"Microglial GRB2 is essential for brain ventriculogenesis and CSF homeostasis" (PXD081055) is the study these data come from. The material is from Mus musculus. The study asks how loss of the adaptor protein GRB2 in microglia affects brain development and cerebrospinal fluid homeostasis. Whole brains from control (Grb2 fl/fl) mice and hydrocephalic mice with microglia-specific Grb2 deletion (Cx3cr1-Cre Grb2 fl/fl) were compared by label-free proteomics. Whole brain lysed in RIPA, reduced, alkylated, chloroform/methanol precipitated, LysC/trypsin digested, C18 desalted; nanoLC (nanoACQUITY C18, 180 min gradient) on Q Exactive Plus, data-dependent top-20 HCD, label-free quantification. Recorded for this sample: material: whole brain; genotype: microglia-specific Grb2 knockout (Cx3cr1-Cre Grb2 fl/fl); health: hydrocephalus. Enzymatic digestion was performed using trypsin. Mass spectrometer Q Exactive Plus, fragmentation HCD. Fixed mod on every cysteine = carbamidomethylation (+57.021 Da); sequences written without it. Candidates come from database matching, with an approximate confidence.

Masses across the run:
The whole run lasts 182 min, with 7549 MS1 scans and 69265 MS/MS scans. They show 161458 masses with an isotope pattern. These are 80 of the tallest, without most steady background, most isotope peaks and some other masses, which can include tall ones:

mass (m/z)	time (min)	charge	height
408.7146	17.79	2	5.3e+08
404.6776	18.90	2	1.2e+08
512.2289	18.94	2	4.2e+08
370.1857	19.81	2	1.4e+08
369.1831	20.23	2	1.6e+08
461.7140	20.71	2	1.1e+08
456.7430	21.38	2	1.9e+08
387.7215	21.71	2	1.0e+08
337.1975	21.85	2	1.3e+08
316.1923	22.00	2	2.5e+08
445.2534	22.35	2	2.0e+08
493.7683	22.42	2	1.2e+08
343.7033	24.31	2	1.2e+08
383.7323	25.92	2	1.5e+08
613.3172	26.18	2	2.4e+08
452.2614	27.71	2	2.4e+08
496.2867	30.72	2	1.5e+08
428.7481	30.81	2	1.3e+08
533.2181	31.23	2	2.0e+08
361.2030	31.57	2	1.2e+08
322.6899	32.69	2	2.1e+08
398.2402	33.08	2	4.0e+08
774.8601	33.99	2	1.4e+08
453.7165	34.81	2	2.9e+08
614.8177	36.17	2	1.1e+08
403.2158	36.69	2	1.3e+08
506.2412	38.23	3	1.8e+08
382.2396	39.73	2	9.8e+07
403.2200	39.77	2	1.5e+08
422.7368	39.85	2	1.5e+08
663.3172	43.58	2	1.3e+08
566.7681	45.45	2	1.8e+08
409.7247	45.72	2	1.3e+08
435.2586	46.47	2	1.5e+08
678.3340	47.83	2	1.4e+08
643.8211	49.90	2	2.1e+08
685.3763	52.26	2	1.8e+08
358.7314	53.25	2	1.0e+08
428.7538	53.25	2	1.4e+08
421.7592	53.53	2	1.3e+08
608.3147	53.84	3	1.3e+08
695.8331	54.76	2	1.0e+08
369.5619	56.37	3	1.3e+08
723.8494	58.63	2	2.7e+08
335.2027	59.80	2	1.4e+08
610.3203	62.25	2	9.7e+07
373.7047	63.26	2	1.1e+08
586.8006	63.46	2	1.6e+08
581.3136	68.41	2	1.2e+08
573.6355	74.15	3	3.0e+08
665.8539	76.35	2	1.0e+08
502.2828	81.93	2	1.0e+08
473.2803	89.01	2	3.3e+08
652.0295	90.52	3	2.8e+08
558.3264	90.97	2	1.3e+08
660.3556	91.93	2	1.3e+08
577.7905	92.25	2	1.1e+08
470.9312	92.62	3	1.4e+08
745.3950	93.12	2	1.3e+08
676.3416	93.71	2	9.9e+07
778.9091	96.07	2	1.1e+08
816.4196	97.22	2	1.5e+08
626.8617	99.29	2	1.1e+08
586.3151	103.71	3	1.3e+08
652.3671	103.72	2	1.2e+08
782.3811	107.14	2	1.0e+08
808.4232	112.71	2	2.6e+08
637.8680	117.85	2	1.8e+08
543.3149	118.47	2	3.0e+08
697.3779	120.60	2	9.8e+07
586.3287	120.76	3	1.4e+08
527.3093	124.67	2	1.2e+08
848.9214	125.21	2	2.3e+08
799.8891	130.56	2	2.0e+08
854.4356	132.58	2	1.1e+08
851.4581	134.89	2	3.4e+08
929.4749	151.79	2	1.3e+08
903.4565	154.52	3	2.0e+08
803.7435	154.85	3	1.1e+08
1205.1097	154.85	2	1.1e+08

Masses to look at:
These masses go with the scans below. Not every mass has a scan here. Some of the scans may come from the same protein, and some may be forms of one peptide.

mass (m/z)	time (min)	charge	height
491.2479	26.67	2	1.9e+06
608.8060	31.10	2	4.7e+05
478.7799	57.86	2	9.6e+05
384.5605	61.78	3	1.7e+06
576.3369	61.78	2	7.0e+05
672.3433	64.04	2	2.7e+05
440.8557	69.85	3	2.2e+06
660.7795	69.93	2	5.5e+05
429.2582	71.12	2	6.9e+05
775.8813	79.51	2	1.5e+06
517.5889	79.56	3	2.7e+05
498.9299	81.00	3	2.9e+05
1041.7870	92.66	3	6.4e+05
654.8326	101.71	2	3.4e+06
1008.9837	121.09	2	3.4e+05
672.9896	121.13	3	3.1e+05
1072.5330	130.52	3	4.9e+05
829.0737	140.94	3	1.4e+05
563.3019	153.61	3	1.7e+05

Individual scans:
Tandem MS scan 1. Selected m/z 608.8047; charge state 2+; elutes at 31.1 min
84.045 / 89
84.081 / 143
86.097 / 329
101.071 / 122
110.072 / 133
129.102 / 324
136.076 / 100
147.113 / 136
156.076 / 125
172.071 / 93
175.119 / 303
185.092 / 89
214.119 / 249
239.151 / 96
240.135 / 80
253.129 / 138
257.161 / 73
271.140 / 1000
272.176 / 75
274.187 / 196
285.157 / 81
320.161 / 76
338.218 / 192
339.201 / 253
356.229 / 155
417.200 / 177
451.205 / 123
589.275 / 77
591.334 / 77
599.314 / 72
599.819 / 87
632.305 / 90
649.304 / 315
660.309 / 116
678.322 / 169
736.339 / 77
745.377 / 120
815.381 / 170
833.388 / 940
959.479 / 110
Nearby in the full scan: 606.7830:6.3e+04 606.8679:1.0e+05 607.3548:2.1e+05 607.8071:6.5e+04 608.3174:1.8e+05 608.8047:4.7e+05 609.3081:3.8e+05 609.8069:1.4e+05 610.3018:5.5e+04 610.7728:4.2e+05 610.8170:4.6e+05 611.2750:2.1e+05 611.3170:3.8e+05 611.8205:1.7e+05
Ions assigned: 86.097 [imm(L/I)] | 110.072 [imm(H)] | 156.076 [y1] | 172.071 [int NG] | 185.092 [int PS] | 214.119 [b2] | 253.129 [b3-H2O] | 271.140 [b3] | 285.157 [int NGL] | 417.200 [y8^2] | 451.205 [y4] | 649.304 [y6] | 736.339 [y7] | 815.381 [y8-H2O] | 833.388 [y8]
Candidates: {"VNGLPSPTHSAH": "99%"}
Protein: Serine/threonine-protein kinase DCLK1 (Dclk1, Q9JLM8)

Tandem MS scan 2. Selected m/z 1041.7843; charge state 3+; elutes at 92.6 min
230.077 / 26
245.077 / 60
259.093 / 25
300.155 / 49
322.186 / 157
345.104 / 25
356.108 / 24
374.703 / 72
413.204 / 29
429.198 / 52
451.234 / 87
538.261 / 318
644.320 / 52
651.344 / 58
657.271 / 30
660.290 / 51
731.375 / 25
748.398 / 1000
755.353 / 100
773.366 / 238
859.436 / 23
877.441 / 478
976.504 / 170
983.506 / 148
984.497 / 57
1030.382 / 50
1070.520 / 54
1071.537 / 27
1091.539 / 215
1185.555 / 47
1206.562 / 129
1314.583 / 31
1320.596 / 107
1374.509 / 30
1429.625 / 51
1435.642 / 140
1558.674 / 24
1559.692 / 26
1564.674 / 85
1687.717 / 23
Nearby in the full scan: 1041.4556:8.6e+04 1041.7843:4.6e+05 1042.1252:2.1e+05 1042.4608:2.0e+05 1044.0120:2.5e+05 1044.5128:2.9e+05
Ions assigned: 230.077 [int DN] | 245.077 [int DE] | 259.093 [int EE] | 300.155 [b3] | 322.186 [y2] | 345.104 [int DND] | 374.703 [y6^2] | 413.204 [int PLSD] | 429.198 [b4] | 451.234 [y3] | 538.261 [y4] | 644.320 [b6] | 651.344 [y5] | 657.271 [int PLSDED] | 731.375 [y6-NH3] | 748.398 [y6] | 755.353 [b7-H2O] | 773.366 [b7] | 859.436 [y7-H2O] | 877.441 [y7] | 976.504 [y8] | 983.506 [b9] | 1070.520 [b10] | 1091.539 [y9] | 1185.555 [b11] | 1206.562 [y10] | 1320.596 [y11] | 1429.625 [b13] | 1435.642 [y12] | 1558.674 [b14] | 1564.674 [y13] | 1687.717 [b15]
Candidates: {"LGEESKEPLSDEDEEDNDDVEPISEFR isolated at M+1": "90%"}

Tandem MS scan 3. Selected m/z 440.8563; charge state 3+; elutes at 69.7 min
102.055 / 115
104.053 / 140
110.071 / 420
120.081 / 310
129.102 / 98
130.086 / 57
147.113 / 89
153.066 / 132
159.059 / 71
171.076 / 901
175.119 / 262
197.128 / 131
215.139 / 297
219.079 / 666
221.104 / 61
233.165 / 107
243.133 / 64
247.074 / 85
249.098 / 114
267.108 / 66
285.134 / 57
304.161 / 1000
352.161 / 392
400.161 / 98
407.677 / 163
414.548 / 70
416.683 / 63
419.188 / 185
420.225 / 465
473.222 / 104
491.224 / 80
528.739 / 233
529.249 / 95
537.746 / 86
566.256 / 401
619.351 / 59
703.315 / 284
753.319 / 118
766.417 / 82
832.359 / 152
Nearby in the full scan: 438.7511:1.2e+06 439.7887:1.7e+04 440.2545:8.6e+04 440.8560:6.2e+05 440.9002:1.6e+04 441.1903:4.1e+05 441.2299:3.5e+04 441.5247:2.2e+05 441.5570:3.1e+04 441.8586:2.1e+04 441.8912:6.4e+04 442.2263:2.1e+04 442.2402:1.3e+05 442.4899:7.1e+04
Ions assigned: 102.055 [imm(E)] | 104.053 [imm(M)] | 110.071 [imm(H)] | 120.081 [imm(F)] | 175.119 [y1] | 215.139 [int EL-CO] | 219.079 [a2] | 243.133 [int EL] | 247.074 [b2] | 249.098 [int EH-H2O] | 267.108 [int EH] | 285.134 [int HF] | 304.161 [y2] | 352.161 [y5^2] | 400.161 [int HFD] | 407.677 [y6-H2O^2] | 416.683 [y6^2] | 419.188 [y3] | 473.222 [y7^2] | 528.739 [y8-H2O^2] | 537.746 [y8^2] | 566.256 [y4] | 703.315 [y5] | 832.359 [y6]
Candidates: {"DMELEHFDER": "99%"}
Protein: Serine/threonine-protein kinase DCLK1 (Dclk1, Q9JLM8)

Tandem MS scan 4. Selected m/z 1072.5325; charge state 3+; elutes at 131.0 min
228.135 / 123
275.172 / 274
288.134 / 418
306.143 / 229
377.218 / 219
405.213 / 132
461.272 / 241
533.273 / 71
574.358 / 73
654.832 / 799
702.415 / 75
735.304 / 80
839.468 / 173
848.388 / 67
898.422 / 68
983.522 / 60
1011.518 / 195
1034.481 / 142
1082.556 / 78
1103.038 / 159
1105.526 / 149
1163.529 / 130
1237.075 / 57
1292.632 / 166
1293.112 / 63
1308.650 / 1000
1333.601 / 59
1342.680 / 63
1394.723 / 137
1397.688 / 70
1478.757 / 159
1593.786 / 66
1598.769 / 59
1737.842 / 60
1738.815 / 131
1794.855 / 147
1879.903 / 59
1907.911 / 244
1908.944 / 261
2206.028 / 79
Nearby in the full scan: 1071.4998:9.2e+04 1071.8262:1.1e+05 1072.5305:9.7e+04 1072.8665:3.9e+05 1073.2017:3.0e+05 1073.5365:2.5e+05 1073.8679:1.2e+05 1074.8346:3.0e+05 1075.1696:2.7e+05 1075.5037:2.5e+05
Ions assigned: 228.135 [int VQ] | 275.172 [y3] | 288.134 [b3-H2O] | 306.143 [b3] | 377.218 [a4] | 405.213 [b4] | 461.272 [y5] | 533.273 [b5] | 574.358 [y6] | 654.832 [y12^2] | 702.415 [y7] | 735.304 [int PENEHQ] | 839.468 [y8] | 1011.518 [b9] | 1082.556 [y10] | 1103.038 [y20^2] | 1292.632 [y23^2] | 1308.650 [y12] | 1397.688 [y25-NH3^2] | 1478.757 [y14] | 1593.786 [y15] | 1737.842 [b15] | 1794.855 [b16] | 1907.911 [b17]
Candidates: {"FSAVQVLEHPWVNDDGLPENEHQLSVAGK": "99%"}
Protein: Serine/threonine-protein kinase DCLK1 (Dclk1, Q9JLM8)

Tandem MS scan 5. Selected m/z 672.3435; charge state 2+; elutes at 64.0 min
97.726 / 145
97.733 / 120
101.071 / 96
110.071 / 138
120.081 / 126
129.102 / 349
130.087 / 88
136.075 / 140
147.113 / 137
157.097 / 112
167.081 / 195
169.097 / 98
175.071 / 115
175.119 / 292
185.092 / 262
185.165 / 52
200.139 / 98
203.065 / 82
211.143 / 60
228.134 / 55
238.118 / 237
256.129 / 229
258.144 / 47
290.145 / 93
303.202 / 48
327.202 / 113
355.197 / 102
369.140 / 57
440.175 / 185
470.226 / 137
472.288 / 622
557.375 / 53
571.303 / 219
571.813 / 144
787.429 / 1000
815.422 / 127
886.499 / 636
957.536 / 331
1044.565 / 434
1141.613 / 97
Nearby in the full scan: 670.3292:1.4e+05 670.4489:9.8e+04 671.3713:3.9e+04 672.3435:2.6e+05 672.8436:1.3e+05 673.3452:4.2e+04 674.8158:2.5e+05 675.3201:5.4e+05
Ions assigned: 157.097 [int SP-CO] | 167.081 [int SP-H2O] | 175.071 [a2] | 175.119 [y1] | 185.092 [int SP] | 203.065 [b2] | 211.143 [int PL] | 238.118 [int PSA-H2O] | 256.129 [int PSA] | 258.144 [int SAV] | 355.197 [int PSAV] | 369.140 [b4-H2O] | 440.175 [b5-H2O] | 470.226 [int PSAVD] | 472.288 [y4] | 787.429 [y7] | 886.499 [y8] | 957.536 [y9] | 1044.565 [y10] | 1141.613 [y11]
Candidates: {"DSPSAVDTVPLSR": "99%"}
Protein: GDP-D-glucose phosphorylase 1 (Gdpgp1, Q3TLS3)

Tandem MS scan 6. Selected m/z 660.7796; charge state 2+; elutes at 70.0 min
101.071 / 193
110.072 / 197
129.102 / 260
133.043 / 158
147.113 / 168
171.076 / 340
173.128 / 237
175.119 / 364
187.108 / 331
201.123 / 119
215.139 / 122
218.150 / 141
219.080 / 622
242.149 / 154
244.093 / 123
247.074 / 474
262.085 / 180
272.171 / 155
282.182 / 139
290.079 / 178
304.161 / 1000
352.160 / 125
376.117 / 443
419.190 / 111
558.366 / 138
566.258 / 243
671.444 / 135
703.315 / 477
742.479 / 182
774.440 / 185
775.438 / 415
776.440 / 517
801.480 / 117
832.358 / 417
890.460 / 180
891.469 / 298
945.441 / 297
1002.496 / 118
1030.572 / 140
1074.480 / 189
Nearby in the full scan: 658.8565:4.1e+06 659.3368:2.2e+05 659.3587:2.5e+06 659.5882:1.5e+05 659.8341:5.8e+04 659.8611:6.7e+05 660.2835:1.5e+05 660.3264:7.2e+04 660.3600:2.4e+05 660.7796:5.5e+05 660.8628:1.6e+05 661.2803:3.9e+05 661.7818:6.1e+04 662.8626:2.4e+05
The same neutral mass as scan 3, at another charge and at about the same time. The peaks in common include scan 3's b2, y1, y2, y3, y4, y5, y5^2 and y6.
Ions assigned: 110.072 [imm(H)] | 175.119 [y1] | 219.080 [a2] | 247.074 [b2] | 304.161 [y2] | 352.160 [y5^2] | 376.117 [b3] | 419.190 [y3] | 566.258 [y4] | 703.315 [y5] | 832.358 [y6] | 945.441 [y7] | 1074.480 [y8]
Candidates: {"DMELEHFDER": "99%"}
Protein: Serine/threonine-protein kinase DCLK1 (Dclk1, Q9JLM8)

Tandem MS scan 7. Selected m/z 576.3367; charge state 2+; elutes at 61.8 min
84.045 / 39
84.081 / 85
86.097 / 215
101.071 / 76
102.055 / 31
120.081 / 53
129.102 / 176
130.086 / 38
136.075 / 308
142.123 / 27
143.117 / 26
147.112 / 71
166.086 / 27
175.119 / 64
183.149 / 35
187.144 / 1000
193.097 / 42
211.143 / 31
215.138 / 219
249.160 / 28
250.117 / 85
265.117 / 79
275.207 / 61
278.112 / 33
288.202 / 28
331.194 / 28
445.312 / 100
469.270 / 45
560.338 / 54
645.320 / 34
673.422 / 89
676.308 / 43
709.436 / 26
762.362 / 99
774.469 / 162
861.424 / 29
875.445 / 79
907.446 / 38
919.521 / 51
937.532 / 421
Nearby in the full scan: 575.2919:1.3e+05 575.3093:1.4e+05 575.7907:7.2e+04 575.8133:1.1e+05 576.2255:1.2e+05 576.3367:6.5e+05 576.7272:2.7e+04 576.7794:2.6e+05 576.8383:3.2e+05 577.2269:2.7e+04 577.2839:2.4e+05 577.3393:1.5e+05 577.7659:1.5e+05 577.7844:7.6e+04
Ions assigned: 84.081 [imm(K-NH3)] | 86.097 [imm(L/I)] | 129.102 [y1-H2O] | 130.086 [y1-NH3] | 136.075 [imm(Y)] | 147.112 [y1] | 187.144 [a2] | 215.138 [b2] | 265.117 [int YT] | 275.207 [y2] | 445.312 [y4] | 469.270 [y8^2] | 560.338 [y5] | 673.422 [y6] | 774.469 [y7] | 919.521 [y8-H2O] | 937.532 [y8]
Candidates: {"TIYTIDGLKK": "99%"}
Protein: Serine/threonine-protein kinase DCLK1 (Dclk1, Q9JLM8)

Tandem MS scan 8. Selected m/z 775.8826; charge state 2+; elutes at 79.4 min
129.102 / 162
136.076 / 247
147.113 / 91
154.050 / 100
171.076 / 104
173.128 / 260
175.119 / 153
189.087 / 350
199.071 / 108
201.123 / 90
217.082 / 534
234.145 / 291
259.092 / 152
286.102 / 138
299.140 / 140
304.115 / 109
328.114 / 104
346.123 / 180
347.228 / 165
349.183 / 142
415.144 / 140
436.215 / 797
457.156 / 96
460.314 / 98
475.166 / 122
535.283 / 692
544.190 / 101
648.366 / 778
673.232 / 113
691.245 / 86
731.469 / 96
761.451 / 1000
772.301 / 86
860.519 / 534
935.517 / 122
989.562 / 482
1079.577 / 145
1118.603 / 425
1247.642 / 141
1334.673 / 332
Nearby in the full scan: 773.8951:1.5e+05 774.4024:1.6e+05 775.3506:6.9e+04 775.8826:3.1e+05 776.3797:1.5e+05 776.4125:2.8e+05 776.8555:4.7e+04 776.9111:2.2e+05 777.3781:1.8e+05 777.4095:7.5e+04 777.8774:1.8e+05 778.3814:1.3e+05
Ions assigned: 175.119 [y1] | 189.087 [a2] | 199.071 [b2-H2O] | 217.082 [b2] | 259.092 [int EE] | 286.102 [b3-H2O] | 304.115 [b3] | 328.114 [int ESE-H2O] | 346.123 [int ESE] | 349.183 [y3] | 415.144 [b4-H2O] | 436.215 [y4] | 475.166 [int ESEE] | 535.283 [y5] | 544.190 [b5-H2O] | 648.366 [y6] | 673.232 [b6-H2O] | 691.245 [b6] | 761.451 [y7] | 772.301 [b7-H2O] | 860.519 [y8] | 989.562 [y9] | 1118.603 [y10] | 1247.642 [y11] | 1334.673 [y12]
Candidates: {"SESEEEVLLVSSSR": "99%"}
Protein: Diphosphoinositol polyphosphate phosphohydrolase 1 (Nudt3, Q9JI46)

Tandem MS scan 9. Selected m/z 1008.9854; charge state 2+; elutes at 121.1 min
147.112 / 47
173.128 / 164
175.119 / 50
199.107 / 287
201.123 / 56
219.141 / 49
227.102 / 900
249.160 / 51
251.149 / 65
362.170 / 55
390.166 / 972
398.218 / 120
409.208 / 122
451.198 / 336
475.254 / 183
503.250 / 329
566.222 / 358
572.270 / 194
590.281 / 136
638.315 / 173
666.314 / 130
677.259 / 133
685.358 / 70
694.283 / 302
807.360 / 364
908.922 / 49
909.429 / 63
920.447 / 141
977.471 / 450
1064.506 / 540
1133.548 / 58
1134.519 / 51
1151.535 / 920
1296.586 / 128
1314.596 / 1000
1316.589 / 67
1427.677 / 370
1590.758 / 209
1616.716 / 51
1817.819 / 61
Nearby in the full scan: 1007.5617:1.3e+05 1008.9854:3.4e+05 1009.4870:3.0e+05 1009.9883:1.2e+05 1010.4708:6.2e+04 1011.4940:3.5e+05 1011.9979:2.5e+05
Ions assigned: 147.112 [y1] | 173.128 [a2] | 199.107 [int PE-CO] | 201.123 [b2] | 227.102 [int PE] | 390.166 [int PEY] | 409.208 [b4-H2O] | 451.198 [y4] | 503.250 [int LPEY] | 566.222 [y5] | 572.270 [b5-H2O] | 590.281 [b5] | 666.314 [int PEYLY] | 677.259 [y6-NH3] | 685.358 [b6-H2O] | 694.283 [y6] | 807.360 [y7] | 908.922 [y16^2] | 909.429 [y16^2 13C] | 920.447 [y8] | 977.471 [y9] | 1064.506 [y10] | 1134.519 [y11-NH3] | 1151.535 [y11] | 1296.586 [y12-H2O] | 1314.596 [y12] | 1427.677 [y13] | 1590.758 [y14]
Candidates: {"SLPEYLYSSGLLQDCGSK": "99%"}
Protein: Acyl-coenzyme A thioesterase MBLAC2 (Mblac2, Q8BL86)

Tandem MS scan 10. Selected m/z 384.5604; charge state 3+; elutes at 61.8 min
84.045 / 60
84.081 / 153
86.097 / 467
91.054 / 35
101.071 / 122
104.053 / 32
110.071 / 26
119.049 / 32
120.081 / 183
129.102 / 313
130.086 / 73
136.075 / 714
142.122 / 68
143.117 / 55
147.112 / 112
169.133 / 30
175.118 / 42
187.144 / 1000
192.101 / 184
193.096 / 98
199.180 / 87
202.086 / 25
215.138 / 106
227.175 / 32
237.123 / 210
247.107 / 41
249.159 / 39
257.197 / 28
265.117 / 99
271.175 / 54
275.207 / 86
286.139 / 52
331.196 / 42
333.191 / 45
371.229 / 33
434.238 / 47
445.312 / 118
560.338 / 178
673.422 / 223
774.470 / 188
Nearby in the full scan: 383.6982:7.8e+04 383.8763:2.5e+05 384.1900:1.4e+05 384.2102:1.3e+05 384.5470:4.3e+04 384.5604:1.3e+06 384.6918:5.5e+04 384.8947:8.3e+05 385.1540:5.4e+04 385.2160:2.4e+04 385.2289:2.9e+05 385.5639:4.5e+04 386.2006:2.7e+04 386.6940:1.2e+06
The same neutral mass as scan 7, in a different charge state and at about the same time. Recurring here: that scan's b2, y1, y2, y4, y5, y6 and y7.
Ions assigned: 84.081 [imm(K-NH3)] | 86.097 [imm(L/I)] | 129.102 [y1-H2O] | 130.086 [y1-NH3] | 136.075 [imm(Y)] | 147.112 [y1] | 187.144 [a2] | 215.138 [b2] | 237.123 [int YT-CO] | 247.107 [int YT-H2O] | 257.197 [y2-H2O] | 265.117 [int YT] | 275.207 [y2] | 286.139 [int IDG] | 445.312 [y4] | 560.338 [y5] | 673.422 [y6] | 774.470 [y7]
Candidates: {"TIYTIDGLKK": "99%"}
Protein: Serine/threonine-protein kinase DCLK1 (Dclk1, Q9JLM8)

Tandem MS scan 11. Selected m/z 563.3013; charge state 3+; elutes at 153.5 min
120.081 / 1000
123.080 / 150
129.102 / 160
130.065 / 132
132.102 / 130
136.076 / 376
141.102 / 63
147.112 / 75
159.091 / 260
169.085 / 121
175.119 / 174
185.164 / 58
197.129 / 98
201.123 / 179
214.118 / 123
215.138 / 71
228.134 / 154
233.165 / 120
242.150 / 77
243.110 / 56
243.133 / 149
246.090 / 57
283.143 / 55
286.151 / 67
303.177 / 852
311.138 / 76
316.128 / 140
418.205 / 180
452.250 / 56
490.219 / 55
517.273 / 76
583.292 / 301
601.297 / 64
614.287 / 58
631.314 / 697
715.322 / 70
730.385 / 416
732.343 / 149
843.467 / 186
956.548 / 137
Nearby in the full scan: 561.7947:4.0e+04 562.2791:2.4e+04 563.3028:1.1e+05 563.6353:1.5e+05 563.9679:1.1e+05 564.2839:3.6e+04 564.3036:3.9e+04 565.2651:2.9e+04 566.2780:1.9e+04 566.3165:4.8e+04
Ions assigned: 175.119 [y1] | 214.118 [int VN] | 215.138 [a2] | 228.134 [int IN] | 243.133 [b2] | 246.090 [int NM] | 286.151 [y2-NH3] | 303.177 [y2] | 418.205 [y3] | 452.250 [b4-H2O] | 517.273 [y4] | 583.292 [b5-H2O] | 601.297 [b5] | 614.287 [y5-NH3] | 631.314 [y5] | 715.322 [b6-NH3] | 730.385 [y6] | 732.343 [b6] | 843.467 [y7] | 956.548 [y8]
Candidates: {"ELINMMLLVNVDQR": "99%"}
Protein: Serine/threonine-protein kinase DCLK1 (Dclk1, Q9JLM8)

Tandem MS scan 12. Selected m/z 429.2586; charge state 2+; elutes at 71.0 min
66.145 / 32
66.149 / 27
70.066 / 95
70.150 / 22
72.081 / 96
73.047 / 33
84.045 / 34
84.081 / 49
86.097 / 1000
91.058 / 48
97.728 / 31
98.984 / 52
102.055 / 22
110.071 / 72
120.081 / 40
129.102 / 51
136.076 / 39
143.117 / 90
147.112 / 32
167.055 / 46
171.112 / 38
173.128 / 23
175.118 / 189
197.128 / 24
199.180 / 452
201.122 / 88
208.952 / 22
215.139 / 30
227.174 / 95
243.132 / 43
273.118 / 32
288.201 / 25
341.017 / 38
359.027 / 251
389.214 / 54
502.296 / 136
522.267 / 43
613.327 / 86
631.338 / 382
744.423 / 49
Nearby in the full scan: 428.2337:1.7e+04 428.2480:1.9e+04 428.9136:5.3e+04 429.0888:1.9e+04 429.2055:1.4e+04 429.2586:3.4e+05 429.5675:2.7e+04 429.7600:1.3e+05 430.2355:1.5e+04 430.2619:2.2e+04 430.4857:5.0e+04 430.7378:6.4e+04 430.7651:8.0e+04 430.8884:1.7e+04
Ions assigned: 72.081 [imm(V)] | 84.045 [imm(E-H2O)] | 86.097 [imm(L/I)] | 102.055 [imm(E)] | 175.118 [y1] | 199.180 [a2] | 215.139 [int IE-CO] | 227.174 [b2] | 243.132 [int IE] | 273.118 [y2-NH3] | 389.214 [y3] | 502.296 [y4] | 613.327 [y5-H2O] | 631.338 [y5] | 744.423 [y6]
Candidates: {"LIELVDR": "99%"}
Protein: Acyl-coenzyme A thioesterase MBLAC2 (Mblac2, Q8BL86)

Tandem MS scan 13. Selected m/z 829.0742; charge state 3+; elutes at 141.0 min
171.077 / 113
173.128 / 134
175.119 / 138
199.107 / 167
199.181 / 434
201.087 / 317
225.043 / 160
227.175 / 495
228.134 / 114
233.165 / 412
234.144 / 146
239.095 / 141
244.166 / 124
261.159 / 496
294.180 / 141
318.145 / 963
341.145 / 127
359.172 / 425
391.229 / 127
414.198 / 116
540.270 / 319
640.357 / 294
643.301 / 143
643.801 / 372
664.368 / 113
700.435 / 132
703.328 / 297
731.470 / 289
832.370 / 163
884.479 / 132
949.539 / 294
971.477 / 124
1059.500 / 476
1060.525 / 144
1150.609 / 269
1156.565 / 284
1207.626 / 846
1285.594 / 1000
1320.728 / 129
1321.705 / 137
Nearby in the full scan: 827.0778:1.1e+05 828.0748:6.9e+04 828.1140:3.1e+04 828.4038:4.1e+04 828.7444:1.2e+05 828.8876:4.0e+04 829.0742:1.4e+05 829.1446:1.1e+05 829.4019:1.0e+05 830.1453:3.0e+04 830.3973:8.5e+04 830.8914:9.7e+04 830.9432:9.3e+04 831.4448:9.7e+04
Ions assigned: 199.181 [a2] | 227.175 [b2] | 341.145 [int PEN] | 359.172 [int PFN] | 414.198 [int INAD] | 540.270 [y4] | 640.357 [b6] | 643.301 [y10^2] | 643.801 [y10^2 13C] | 703.328 [y5] | 832.370 [y6] | 884.479 [b8] | 1059.500 [y8] | 1285.594 [y10]
Candidates: {"LLINADPFNAEPENLEYYTEK isolated at M+2": "90%"}
Protein: Diacylglycerol kinase delta (Dgkd, E9PUQ8)

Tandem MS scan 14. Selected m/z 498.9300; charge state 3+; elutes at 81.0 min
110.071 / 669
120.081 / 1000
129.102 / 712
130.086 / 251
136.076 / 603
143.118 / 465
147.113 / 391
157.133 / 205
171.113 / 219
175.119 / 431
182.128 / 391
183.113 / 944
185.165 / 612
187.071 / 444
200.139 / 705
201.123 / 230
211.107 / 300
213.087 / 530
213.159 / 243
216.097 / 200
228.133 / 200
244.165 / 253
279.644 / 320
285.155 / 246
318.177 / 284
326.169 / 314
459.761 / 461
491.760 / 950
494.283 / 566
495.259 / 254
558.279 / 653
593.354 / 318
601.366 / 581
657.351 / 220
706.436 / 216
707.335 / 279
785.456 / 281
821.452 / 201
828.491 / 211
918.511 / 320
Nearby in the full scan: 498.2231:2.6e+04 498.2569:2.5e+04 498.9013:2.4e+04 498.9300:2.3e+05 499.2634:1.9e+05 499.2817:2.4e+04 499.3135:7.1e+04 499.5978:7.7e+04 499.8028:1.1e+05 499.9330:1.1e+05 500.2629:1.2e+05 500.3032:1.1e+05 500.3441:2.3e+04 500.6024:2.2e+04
Ions assigned: 110.071 [imm(H)] | 175.119 [y1] | 200.139 [a2] | 211.107 [b2-NH3] | 228.133 [b2] | 279.644 [y4^2] | 326.169 [int PDL] | 459.761 [y8-CH4SO^2] | 491.760 [y8^2] | 494.283 [y4-CH4SO] | 495.259 [b5-H2O] | 558.279 [y4] | 593.354 [y5-CH4SO] | 657.351 [y5] | 706.436 [y6-CH4SO] | 707.335 [b7-H2O] | 918.511 [y8-CH4SO]
Candidates: {"QVEGVPDLVHVM[Oxidation]R": "90%"}
Protein: Protein phosphatase 1A (Ppm1a, P49443)

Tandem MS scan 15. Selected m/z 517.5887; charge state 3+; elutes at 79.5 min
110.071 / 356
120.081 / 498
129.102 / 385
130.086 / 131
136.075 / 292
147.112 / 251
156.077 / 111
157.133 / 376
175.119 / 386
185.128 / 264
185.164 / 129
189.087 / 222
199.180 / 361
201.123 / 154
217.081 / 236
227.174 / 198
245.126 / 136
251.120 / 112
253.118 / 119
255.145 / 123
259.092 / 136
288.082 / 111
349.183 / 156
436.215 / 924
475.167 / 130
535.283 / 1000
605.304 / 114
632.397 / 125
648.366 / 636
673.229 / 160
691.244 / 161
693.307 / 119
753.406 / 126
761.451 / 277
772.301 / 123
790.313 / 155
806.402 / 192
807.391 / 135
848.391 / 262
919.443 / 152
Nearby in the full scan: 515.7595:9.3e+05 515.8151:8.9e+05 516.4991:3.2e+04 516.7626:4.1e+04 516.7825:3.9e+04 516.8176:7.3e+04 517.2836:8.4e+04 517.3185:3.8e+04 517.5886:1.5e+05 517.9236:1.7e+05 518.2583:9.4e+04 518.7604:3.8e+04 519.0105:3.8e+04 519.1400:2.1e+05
The same neutral mass as scan 8, in a different charge state and at about the same time. The peaks in common include scan 8's b2, b6, y1, y3, y4, y5, y6 and y7.
Ions assigned: 175.119 [y1] | 189.087 [a2] | 199.180 [int LL-CO] | 217.081 [b2] | 227.174 [int LL] | 245.126 [y2-NH3] | 259.092 [int EE] | 349.183 [y3] | 436.215 [y4] | 475.167 [int ESEE] | 535.283 [y5] | 648.366 [y6] | 673.229 [b6-H2O] | 691.244 [b6] | 761.451 [y7] | 772.301 [b7-H2O] | 790.313 [b7]
Candidates: {"SESEEEVLLVSSSR": "99%"}
Protein: Diphosphoinositol polyphosphate phosphohydrolase 1 (Nudt3, Q9JI46)

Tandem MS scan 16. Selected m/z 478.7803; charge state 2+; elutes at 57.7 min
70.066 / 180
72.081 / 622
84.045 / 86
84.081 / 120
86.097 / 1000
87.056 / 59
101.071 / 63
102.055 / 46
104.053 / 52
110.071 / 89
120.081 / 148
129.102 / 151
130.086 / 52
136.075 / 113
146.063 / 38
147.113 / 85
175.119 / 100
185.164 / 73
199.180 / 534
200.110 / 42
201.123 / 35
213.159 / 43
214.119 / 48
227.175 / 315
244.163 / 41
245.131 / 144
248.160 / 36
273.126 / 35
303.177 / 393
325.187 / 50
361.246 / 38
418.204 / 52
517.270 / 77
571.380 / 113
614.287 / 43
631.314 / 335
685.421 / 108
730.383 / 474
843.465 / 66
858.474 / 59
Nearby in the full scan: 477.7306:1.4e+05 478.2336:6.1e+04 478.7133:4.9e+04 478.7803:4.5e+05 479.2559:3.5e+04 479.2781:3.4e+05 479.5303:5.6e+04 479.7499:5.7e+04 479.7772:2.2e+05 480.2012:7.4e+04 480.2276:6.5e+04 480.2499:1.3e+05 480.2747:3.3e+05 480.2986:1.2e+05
Against scan 11, the neutral mass is about 731.34 Da lighter. Recurring here: that scan's y1, y2, y3, y4, y5, y6 and y7.
Ions assigned: 72.081 [imm(V)] | 84.045 [imm(Q-NH3)] | 86.097 [imm(L/I)] | 87.056 [imm(N)] | 101.071 [imm(Q)] | 175.119 [y1] | 185.164 [int LV-CO] | 199.180 [a2] | 213.159 [int LV] | 214.119 [int VN] | 227.175 [b2] | 303.177 [y2] | 418.204 [y3] | 517.270 [y4] | 614.287 [y5-NH3] | 631.314 [y5] | 730.383 [y6] | 843.465 [y7]
Candidates: {"LLVNVDQR": "99%"}
Protein: Serine/threonine-protein kinase DCLK1 (Dclk1, Q9JLM8)

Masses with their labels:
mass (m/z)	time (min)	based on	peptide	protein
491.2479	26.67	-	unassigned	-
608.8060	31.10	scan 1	VNGLPSPTHSAH	Dclk1
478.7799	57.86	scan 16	LLVNVDQR	Dclk1
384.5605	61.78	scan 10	TIYTIDGLKK	Dclk1
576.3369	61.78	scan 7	TIYTIDGLKK	Dclk1
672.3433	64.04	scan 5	DSPSAVDTVPLSR	Gdpgp1
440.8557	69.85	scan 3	DMELEHFDER	Dclk1
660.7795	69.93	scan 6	DMELEHFDER	Dclk1
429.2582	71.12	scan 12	LIELVDR	Mblac2
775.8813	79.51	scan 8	SESEEEVLLVSSSR	Nudt3
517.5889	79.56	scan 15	SESEEEVLLVSSSR	Nudt3
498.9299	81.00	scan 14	QVEGVPDLVHVM[Oxidation]R	Ppm1a
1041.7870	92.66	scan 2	LGEESKEPLSDEDEEDNDDVEPISEFR isolated at M+1	-
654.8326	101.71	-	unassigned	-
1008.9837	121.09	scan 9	SLPEYLYSSGLLQDCGSK	Mblac2
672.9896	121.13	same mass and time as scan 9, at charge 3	SLPEYLYSSGLLQDCGSK	Mblac2
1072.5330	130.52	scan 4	FSAVQVLEHPWVNDDGLPENEHQLSVAGK	Dclk1
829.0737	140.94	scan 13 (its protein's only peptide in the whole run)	LLINADPFNAEPENLEYYTEK isolated at M+2	Dgkd (rests on one peptide)
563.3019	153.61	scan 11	ELINMMLLVNVDQR	Dclk1

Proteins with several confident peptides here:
- Scans 1, 3, 4, 6, 7, 10, 11 and 16: 6 peptides of Serine/threonine-protein kinase DCLK1 (Dclk1, Q9JLM8). These scans cover residues 6-15, 27-38, 107-116 and 638-680 of its 756 residues.
- Scans 9 and 12: 2 peptides of Acyl-coenzyme A thioesterase MBLAC2 (Mblac2, Q8BL86). These scans cover residues 52-69 and 215-221 of its 279 residues.